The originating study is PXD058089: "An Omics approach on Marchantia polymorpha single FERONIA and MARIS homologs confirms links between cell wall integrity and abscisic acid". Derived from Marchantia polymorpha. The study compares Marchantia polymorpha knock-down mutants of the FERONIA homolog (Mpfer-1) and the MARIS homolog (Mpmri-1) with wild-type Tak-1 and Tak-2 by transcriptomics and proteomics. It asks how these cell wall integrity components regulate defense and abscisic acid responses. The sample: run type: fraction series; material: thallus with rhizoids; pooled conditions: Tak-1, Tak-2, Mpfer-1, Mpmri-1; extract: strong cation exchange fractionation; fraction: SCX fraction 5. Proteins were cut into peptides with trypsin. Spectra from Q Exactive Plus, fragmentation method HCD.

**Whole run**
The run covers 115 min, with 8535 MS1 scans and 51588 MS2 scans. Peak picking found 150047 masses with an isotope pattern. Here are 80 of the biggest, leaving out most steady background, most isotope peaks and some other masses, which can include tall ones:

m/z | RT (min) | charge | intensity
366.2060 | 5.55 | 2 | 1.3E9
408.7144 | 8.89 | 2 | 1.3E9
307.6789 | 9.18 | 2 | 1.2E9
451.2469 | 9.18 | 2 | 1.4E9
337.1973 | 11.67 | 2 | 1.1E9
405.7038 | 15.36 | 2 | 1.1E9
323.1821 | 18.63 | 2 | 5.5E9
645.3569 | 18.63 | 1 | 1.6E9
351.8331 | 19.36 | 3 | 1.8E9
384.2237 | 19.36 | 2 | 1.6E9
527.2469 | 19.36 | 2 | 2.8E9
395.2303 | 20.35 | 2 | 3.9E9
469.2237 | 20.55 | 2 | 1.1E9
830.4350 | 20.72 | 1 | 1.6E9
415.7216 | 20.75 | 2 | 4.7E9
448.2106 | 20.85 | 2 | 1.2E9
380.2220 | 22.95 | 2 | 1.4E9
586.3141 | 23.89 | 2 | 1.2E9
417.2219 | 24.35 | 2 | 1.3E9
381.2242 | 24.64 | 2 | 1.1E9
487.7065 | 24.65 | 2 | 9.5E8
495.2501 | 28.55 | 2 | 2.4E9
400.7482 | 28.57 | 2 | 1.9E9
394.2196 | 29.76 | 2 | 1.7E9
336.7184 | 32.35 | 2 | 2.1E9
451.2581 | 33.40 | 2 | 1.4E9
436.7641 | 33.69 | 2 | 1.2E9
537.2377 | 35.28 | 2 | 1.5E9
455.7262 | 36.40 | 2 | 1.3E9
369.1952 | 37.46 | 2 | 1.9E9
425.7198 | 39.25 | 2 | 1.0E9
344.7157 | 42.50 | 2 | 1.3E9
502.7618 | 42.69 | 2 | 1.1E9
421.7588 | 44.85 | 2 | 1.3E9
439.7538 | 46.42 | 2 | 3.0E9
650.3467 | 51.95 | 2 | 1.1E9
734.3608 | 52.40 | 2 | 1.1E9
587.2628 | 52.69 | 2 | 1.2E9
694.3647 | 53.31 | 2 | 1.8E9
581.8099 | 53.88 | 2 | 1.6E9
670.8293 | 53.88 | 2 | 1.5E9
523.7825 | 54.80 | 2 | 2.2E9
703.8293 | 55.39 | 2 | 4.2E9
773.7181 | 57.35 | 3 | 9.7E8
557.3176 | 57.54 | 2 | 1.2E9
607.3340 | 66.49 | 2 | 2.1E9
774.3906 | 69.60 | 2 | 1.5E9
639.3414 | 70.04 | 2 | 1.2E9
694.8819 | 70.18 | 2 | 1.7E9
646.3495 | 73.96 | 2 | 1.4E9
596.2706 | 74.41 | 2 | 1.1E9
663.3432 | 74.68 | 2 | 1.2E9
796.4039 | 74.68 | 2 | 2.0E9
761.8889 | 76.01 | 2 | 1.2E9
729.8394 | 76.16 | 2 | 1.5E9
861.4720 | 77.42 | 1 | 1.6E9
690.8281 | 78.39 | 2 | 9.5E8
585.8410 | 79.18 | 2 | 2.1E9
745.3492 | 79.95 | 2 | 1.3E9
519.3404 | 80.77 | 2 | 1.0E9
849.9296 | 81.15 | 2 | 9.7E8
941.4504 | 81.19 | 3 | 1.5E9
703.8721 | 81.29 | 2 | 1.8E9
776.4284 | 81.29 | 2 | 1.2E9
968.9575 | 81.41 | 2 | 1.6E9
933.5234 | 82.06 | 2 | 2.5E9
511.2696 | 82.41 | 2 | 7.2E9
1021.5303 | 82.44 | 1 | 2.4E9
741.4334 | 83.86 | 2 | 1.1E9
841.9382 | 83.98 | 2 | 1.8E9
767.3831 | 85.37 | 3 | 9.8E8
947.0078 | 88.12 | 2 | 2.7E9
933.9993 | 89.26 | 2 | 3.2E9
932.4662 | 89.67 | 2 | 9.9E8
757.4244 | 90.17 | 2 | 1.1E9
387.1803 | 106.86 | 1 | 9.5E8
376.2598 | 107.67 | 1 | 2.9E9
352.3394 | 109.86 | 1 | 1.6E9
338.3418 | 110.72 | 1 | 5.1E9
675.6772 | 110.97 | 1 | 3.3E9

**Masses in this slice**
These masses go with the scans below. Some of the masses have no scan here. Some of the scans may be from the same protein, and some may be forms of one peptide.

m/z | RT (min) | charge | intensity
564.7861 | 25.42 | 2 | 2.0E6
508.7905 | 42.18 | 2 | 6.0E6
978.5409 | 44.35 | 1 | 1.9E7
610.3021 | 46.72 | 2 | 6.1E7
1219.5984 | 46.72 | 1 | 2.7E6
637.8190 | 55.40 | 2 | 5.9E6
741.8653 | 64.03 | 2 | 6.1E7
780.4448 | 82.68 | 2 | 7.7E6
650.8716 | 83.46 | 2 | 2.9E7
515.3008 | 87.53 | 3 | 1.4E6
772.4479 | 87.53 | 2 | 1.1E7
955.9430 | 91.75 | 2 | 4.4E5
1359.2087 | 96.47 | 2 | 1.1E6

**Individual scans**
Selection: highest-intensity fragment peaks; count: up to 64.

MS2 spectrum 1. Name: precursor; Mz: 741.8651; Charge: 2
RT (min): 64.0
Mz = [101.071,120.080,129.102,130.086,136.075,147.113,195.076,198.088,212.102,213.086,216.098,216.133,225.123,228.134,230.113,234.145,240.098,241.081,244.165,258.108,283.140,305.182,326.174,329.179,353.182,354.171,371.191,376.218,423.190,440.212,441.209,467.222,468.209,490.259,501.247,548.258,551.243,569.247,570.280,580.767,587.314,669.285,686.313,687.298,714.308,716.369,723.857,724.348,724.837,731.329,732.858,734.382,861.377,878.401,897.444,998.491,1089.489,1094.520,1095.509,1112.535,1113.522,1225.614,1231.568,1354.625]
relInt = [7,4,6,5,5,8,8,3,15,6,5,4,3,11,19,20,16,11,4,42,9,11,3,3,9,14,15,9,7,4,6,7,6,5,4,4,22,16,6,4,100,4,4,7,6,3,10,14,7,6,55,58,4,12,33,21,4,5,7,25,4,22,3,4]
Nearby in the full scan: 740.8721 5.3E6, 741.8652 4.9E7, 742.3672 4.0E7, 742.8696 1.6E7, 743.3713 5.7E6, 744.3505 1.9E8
Hits: {"QELNTYFPNAASK": "secure, 99%"}
Protein: Phthiocerol/phthiodiolone dimycocerosyl transferase C-terminal domain-containing protein (AXG93_1080s1000, A0A176W3S9)
Peak labels:
587.314 → y6
734.382 → y7
732.858 → parent-H2O(2+)
258.108 → b2
897.444 → y8
1112.535 → y10
1225.614 → y11
998.491 → y9
234.145 → y2
230.113 → a2
240.098 → b2-H2O
212.102 → int(PN)
371.191 → b3
878.401 → b7-H2O
228.134 → int(LN)
241.081 → b2-NH3
305.182 → y3
353.182 → b3-H2O
283.140 → int(PNA)
376.218 → y4
147.113 → y1
101.071 → a1
467.222 → b4-H2O
1095.509 → y10-NH3
129.102 → y1-H2O
731.329 → b6-H2O
441.209 → int(PNAAS)
468.209 → b4-NH3
130.086 → y1-NH3
490.259 → y5
1094.520 → y10-H2O
216.098 → int(NT)
136.075 → imm(Y)
548.258 → y10-NH3(2+)
1089.489 → b9-H2O
216.133 → y2-H2O
120.080 → imm(F)
198.088 → int(NT-H2O)
329.179 → int(LNT)
1231.568 → b11-H2O
716.369 → y7-H2O

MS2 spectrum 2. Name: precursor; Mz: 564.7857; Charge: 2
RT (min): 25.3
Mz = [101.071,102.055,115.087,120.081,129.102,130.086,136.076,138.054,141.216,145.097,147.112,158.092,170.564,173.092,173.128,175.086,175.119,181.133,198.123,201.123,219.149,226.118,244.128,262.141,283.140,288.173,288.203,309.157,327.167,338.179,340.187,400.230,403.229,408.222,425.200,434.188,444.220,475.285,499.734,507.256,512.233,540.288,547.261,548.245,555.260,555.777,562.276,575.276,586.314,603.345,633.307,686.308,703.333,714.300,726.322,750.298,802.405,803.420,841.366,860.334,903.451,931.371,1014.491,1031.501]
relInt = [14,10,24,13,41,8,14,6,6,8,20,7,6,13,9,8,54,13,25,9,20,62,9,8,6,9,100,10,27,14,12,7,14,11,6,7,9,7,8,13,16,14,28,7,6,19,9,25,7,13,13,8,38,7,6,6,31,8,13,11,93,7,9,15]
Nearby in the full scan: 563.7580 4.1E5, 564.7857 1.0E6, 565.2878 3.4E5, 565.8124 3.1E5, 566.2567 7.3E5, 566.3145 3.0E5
Hits: {"PQTVQGDDIR": "secure, 99%"}
Protein: J domain-containing protein (MARPO_0030s0106, A0A2R6X8E2)
Peak labels:
288.203 → y2
903.451 → y8
226.118 → b2
175.119 → y1
703.333 → y6
802.405 → y7
327.167 → b3
198.123 → a2
575.276 → y5
555.777 → parent-H2O(2+)
1031.501 → y9
101.071 → imm(Q)
403.229 → y3
507.256 → y9-H2O(2+)
841.366 → b8
408.222 → b4-H2O
309.157 → b3-H2O
173.128 → int(TV-CO)
1014.491 → y9-NH3
201.123 → int(TV)
686.308 → y6-NH3
158.092 → y1-NH3

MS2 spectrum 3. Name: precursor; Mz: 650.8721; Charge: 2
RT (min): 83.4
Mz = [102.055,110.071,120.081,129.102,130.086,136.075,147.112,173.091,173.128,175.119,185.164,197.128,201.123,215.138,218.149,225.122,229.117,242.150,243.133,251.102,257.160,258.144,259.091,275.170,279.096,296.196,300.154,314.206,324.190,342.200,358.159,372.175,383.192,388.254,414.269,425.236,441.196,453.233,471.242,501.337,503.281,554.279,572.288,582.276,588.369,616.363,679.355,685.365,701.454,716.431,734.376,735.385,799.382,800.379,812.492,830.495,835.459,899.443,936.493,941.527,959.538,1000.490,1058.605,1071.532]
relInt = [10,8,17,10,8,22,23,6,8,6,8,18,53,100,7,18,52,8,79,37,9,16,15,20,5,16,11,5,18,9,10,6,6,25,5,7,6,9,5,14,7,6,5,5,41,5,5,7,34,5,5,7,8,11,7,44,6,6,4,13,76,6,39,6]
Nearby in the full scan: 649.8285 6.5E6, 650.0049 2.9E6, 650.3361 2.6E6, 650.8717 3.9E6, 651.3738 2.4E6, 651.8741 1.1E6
Hits: {"ELVEELSLLQK": "secure, 99%"}
Protein: J domain-containing protein (MARPO_0030s0106, A0A2R6X8E2)
Peak labels:
215.138 → a2
243.133 → b2
959.538 → y8
201.123 → int(LS)
229.117 → int(VE)
830.495 → y7
588.369 → y5
1058.605 → y9
701.454 → y6
388.254 → y3
147.112 → y1
275.170 → y2
225.122 → b2-H2O
324.190 → b3-H2O
258.144 → y2-NH3
259.091 → int(EE)
501.337 → y4
941.527 → y8-H2O
102.055 → a1
129.102 → y1-H2O
358.159 → int(VEE)
342.200 → b3
257.160 → y2-H2O
453.233 → b4-H2O
173.128 → int(LS-CO)
242.150 → int(LQ)
130.086 → y1-NH3
812.492 → y7-H2O
372.175 → int(EEL)
314.206 → a3
582.276 → b5-H2O
471.242 → b4

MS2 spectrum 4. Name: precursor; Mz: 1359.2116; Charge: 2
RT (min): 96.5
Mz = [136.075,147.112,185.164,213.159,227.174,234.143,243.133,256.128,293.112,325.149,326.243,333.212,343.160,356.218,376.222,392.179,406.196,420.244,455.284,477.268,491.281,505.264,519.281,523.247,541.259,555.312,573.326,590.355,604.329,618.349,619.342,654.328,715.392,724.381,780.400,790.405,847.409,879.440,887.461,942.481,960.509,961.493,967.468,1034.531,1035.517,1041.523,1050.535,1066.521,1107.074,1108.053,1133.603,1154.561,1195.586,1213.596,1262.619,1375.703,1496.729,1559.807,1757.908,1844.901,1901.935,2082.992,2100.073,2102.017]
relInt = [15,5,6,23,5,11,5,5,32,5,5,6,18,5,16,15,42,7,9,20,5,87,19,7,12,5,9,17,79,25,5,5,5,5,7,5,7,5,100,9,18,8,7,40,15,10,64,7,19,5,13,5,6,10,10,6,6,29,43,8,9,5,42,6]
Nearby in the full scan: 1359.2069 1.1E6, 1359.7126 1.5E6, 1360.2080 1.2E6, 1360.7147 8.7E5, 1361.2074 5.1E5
Hits: {"LVYELPTGSPTPSLEVFPWPSSVSK": "secure, 99%"}
Protein: Phthiocerol/phthiodiolone dimycocerosyl transferase C-terminal domain-containing protein (AXG93_1080s1000, A0A176W3S9)
Peak labels:
887.461 → y8
505.264 → b4
604.329 → y6
1050.535 → y20(2+)
1757.908 → y16
406.196 → int(YEL)
2100.073 → y20
1034.531 → y9
293.112 → int(YE)
1559.807 → y14
618.349 → b5
213.159 → b2
477.268 → a4
1107.074 → y21(2+)
343.160 → int(PTGS)
960.509 → b9
590.355 → a5
376.222 → b3
392.179 → int(VYE)
136.075 → imm(Y)
1133.603 → y10
541.259 → int(PTGSPT)
234.143 → y2
1041.523 → y20-H2O(2+)
942.481 → b9-H2O
780.400 → y14(2+)
420.244 → y4
185.164 → a2
333.212 → y3
790.405 → y7
243.133 → int(EL)
715.392 → b6
147.112 → y1
256.128 → int(PTG)

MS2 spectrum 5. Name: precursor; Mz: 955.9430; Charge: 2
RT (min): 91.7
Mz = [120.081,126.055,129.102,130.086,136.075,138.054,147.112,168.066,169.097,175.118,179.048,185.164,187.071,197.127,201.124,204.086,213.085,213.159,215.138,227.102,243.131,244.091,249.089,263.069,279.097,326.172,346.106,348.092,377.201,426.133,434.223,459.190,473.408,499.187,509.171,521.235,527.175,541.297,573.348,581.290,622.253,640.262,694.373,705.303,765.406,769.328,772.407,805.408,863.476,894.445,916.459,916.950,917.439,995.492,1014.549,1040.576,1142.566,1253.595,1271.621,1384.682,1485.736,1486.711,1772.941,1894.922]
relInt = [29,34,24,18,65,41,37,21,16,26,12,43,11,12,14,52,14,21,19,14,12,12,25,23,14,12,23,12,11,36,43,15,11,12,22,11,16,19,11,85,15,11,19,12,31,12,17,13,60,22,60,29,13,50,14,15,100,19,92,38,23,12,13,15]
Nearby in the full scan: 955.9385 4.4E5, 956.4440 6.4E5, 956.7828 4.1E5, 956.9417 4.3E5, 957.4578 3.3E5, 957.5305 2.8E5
Hits: {"YDM(+15.99)TLEFTEAIFGTEK": "secure, 99%"}
Protein: J domain-containing protein (MARPO_0030s0106, A0A2R6X8E2)
Peak labels:
1142.566 → y10
1271.621 → y11
581.290 → y5
136.075 → imm(Y)
995.492 → y9
434.223 → y4
1384.682 → y12
147.112 → y1
426.133 → b3
765.406 → y7
120.081 → imm(F)
249.089 → int(M(+15.99)T)
129.102 → y1-H2O
263.069 → int(DM(+15.99))
1485.736 → y13
894.445 → y8
509.171 → b4-H2O
694.373 → y6
1253.595 → y11-H2O
215.138 → int(TL)
130.086 → y1-NH3
527.175 → b4
622.253 → b5-H2O
279.097 → b2
705.303 → b6-CH4SO
197.127 → int(TL-H2O)
243.131 → int(LE)
377.201 → y3
640.262 → b5

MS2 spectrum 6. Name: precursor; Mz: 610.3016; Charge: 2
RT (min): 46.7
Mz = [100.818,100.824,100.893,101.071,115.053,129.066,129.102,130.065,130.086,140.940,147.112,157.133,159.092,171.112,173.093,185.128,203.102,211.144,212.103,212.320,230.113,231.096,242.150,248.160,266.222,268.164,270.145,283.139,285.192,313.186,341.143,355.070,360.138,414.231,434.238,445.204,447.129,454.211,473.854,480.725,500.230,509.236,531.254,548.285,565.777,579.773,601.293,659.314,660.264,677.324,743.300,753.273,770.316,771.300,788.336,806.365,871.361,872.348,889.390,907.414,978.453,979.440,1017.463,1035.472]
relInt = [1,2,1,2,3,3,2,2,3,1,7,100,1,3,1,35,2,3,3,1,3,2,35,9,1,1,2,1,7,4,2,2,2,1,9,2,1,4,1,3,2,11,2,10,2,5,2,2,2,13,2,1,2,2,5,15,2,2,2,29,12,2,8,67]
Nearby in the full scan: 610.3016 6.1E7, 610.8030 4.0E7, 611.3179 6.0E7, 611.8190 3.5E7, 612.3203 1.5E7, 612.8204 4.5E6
Hits: {"ALGATEENWTK": "secure, 99%"}
Protein: Phthiocerol/phthiodiolone dimycocerosyl transferase C-terminal domain-containing protein (AXG93_1080s1000, A0A176W3S9)
Peak labels:
157.133 → a2
1035.472 → y9
242.150 → b3
185.128 → b2
907.414 → y7
806.365 → y6
677.324 → y5
978.453 → y8
509.236 → y9-H2O(2+)
548.285 → y4
434.238 → y3
248.160 → y2
1017.463 → y9-H2O
147.112 → y1
285.192 → a4
313.186 → b4
454.211 → y7(2+)
230.113 → int(GAT)
129.066 → int(GA)
171.112 → int(LG)
212.103 → int(GAT-H2O)
480.725 → y8-H2O(2+)
130.086 → y1-NH3
101.071 → int(GA-CO)
659.314 → y5-H2O
531.254 → y4-NH3
565.777 → y10-H2O(2+)
601.293 → parent-H2O(2+)
203.102 → int(TE-CO)
445.204 → y7-H2O(2+)
231.096 → int(TE)
360.138 → int(TEE)
129.102 → y1-H2O
414.231 → b5
173.093 → int(AT)
159.092 → imm(W)

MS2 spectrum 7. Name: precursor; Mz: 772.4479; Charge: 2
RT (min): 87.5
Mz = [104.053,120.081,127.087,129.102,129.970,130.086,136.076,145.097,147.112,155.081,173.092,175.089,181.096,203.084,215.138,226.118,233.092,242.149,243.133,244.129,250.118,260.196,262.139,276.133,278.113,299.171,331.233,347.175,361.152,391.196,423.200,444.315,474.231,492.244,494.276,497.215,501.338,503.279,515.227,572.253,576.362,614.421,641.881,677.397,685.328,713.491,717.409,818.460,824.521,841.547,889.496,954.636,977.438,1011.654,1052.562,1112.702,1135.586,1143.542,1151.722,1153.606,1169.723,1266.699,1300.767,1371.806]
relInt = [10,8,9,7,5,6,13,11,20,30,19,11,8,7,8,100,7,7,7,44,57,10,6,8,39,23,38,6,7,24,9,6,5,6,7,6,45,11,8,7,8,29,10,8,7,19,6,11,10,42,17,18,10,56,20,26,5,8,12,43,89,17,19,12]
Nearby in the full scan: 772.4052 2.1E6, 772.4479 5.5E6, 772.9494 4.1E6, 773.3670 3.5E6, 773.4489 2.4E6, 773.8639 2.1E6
Hits: {"ATAMGTGIQVIGIALK": "secure, 99%"}
Protein: Phthiocerol/phthiodiolone dimycocerosyl transferase C-terminal domain-containing protein (AXG93_1080s1000, A0A176W3S9)
Peak labels:
226.118 → b3-H2O
1169.723 → y12
1011.654 → y10
501.338 → y5
244.129 → b3
841.547 → y8
331.233 → y3
155.081 → b2-H2O
614.421 → y6
1112.702 → y11
299.171 → int(GIQ)
147.112 → y1
713.491 → y7
1300.767 → y13
173.092 → b2
954.636 → y9
1151.722 → y12-H2O
1371.806 → y14
145.097 → a2
175.089 → int(AM-CO)
824.521 → y8-NH3
260.196 → y2
104.053 → imm(M)
641.881 → y13-H2O(2+)
515.227 → b6-H2O
677.397 → y14-H2O(2+)
576.362 → y12-H2O(2+)
203.084 → int(AM)
361.152 → int(TAMG)
685.328 → b8-H2O
572.253 → b7-H2O
129.102 → y1-H2O
242.149 → int(IQ)
130.086 → y1-NH3
444.315 → y4
Apparently also in the isolation window: NYITYATTLLQDK (2+, m/z 772.40): y2 262.139, b2 278.113, b3 391.196, b4 492.244, y4 503.279, y6 717.409, y7 818.460, y8 889.496, y9 1052.562, y10 1153.606, y11 1266.699

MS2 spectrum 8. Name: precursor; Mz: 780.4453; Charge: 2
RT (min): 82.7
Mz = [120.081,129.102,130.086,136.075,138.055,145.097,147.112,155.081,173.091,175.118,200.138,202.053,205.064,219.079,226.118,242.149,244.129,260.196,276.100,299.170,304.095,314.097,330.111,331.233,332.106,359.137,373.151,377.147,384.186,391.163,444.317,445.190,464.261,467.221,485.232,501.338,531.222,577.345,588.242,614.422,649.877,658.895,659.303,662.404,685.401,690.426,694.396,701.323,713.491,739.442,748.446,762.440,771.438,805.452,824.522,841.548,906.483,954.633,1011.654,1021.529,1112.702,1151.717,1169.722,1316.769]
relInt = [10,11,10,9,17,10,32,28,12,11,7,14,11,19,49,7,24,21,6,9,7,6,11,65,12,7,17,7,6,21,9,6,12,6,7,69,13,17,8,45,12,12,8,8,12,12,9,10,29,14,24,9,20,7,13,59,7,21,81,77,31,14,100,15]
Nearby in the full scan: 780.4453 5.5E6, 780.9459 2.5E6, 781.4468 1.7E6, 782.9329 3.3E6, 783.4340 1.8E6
Against scan 7, the neutral mass is about 15.99 Da heavier. Recurring here: scan 7's y5, y6, y7, y8, y9, y10, y11 and y12. Shifted by that mass: that scan's y13 to 1316.769.
Hits: {"ATAM(+15.99)GTGIQVIGIALK": "secure, 99%"}
Protein: Phthiocerol/phthiodiolone dimycocerosyl transferase C-terminal domain-containing protein (AXG93_1080s1000, A0A176W3S9)
Peak labels:
1169.722 → y12
1011.654 → y10
501.338 → y5
331.233 → y3
841.548 → y8
226.118 → b3-H2O
614.422 → y6
147.112 → y1
1112.702 → y11
713.491 → y7
155.081 → b2-H2O
748.446 → parent-CH4SO(2+)
244.129 → b3
391.163 → b4
260.196 → y2
954.633 → y9
771.438 → parent-H2O(2+)
219.079 → int(AM(+15.99))
373.151 → b4-H2O
1316.769 → y13
1151.717 → y12-H2O
531.222 → b6-H2O
824.522 → y8-NH3
173.091 → b2
685.401 → y14-H2O(2+)
649.877 → y13-H2O(2+)
129.102 → y1-H2O
205.064 → int(M(+15.99)G)
130.086 → y1-NH3
145.097 → a2
701.323 → b8-H2O
444.317 → y4
299.170 → int(GIQ)
694.396 → y14(2+)
662.404 → y14-CH4SO(2+)
588.242 → b7-H2O
377.147 → int(TAM(+15.99)G)
485.232 → b6-CH4SO
242.149 → int(IQ)
276.100 → int(AM(+15.99)G)
384.186 → b5-CH4SO

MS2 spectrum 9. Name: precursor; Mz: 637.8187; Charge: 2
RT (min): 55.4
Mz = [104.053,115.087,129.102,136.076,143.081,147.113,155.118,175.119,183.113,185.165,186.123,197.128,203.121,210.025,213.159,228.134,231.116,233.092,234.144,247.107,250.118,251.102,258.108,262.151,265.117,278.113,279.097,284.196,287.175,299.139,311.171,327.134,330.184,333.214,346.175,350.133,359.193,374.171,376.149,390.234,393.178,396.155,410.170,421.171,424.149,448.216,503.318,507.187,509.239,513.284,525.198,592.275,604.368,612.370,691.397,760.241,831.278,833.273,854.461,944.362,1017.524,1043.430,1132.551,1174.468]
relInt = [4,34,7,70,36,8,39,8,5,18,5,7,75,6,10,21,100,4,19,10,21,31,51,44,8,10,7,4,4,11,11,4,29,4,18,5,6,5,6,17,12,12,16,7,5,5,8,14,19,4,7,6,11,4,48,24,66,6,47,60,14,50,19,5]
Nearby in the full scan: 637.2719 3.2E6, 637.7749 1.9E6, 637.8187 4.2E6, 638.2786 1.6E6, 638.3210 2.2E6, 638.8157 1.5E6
Hits: {"AADYYSTLGVSK": "secure, 99%"}
Protein: J domain-containing protein (MARPO_0030s0106, A0A2R6X8E2)
Peak labels:
136.076 → imm(Y)
258.108 → b3
691.397 → y7
854.461 → y8
143.081 → b2
115.087 → a2
1132.551 → y10
234.144 → y2
390.234 → y4
1017.524 → y9
393.178 → a4
604.368 → y6
147.113 → y1
503.318 → y5
129.102 → y1-H2O
421.171 → b4
359.193 → int(STLG)
350.133 → int(ADY)
333.214 → y3

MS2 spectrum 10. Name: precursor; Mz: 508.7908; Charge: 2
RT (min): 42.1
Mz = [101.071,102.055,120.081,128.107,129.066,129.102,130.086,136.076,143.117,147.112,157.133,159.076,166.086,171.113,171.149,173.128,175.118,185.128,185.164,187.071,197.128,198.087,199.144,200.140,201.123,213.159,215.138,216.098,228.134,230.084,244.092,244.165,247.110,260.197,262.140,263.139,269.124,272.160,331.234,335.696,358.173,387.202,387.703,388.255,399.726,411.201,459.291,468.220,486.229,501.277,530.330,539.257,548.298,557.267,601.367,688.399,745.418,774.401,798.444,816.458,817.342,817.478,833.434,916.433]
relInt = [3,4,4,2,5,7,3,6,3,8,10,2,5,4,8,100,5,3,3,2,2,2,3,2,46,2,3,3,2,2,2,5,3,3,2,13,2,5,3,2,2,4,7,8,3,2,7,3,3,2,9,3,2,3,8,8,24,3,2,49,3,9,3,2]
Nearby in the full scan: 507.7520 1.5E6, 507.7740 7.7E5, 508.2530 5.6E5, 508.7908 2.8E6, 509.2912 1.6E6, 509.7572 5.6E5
Hits: {"SLAGSAAAGALK": "secure, 99%"}
Protein: J domain-containing protein (MARPO_0030s0106, A0A2R6X8E2)
Peak labels:
173.128 → a2
816.458 → y10
201.123 → b2
745.418 → y9
157.133 → int(LA-CO)
530.330 → y6
601.367 → y7
147.112 → y1
688.399 → y8
388.255 → y4
459.291 → y5
129.102 → y1-H2O
272.160 → b3
129.066 → int(AG)
244.165 → a3
185.128 → int(LA)
130.086 → y1-NH3
260.197 → y2
101.071 → int(AG-CO)
216.098 → int(AGS)
331.234 → y3
399.726 → y10-H2O(2+)
335.696 → y8-H2O(2+)
159.076 → int(SA)
798.444 → y10-H2O
198.087 → int(AGS-H2O)

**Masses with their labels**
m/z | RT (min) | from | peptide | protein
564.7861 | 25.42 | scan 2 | PQTVQGDDIR | J domain-containing protein (A0A2R6X8E2)
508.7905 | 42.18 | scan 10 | SLAGSAAAGALK | J domain-containing protein (A0A2R6X8E2)
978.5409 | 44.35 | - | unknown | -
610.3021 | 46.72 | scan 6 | ALGATEENWTK | Phthiocerol/phthiodiolone dimycocerosyl transferase C-terminal domain-containing protein (A0A176W3S9)
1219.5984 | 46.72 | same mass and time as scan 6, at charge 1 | ALGATEENWTK | Phthiocerol/phthiodiolone dimycocerosyl transferase C-terminal domain-containing protein (A0A176W3S9)
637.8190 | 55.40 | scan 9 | AADYYSTLGVSK | J domain-containing protein (A0A2R6X8E2)
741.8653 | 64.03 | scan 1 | QELNTYFPNAASK | Phthiocerol/phthiodiolone dimycocerosyl transferase C-terminal domain-containing protein (A0A176W3S9)
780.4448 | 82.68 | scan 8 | ATAM(+15.99)GTGIQVIGIALK | Phthiocerol/phthiodiolone dimycocerosyl transferase C-terminal domain-containing protein (A0A176W3S9)
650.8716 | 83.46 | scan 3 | ELVEELSLLQK | J domain-containing protein (A0A2R6X8E2)
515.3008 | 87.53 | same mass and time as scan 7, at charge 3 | ATAMGTGIQVIGIALK | Phthiocerol/phthiodiolone dimycocerosyl transferase C-terminal domain-containing protein (A0A176W3S9)
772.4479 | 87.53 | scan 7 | ATAMGTGIQVIGIALK | Phthiocerol/phthiodiolone dimycocerosyl transferase C-terminal domain-containing protein (A0A176W3S9)
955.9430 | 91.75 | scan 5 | YDM(+15.99)TLEFTEAIFGTEK | J domain-containing protein (A0A2R6X8E2)
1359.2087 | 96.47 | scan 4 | LVYELPTGSPTPSLEVFPWPSSVSK | Phthiocerol/phthiodiolone dimycocerosyl transferase C-terminal domain-containing protein (A0A176W3S9)

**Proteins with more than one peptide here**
- Scans 1, 4, 6, 7 and 8: 4 peptides of Phthiocerol/phthiodiolone dimycocerosyl transferase C-terminal domain-containing protein (AXG93_1080s1000, A0A176W3S9). These scans cover residues 7-33, 67-91 and 115-127 of its 469 residues.
- Scans 2, 3, 5, 9 and 10: 5 peptides of J domain-containing protein (MARPO_0030s0106, A0A2R6X8E2). These scans cover residues 151-162, 276-301, 511-521 and 583-594 of its 600 residues.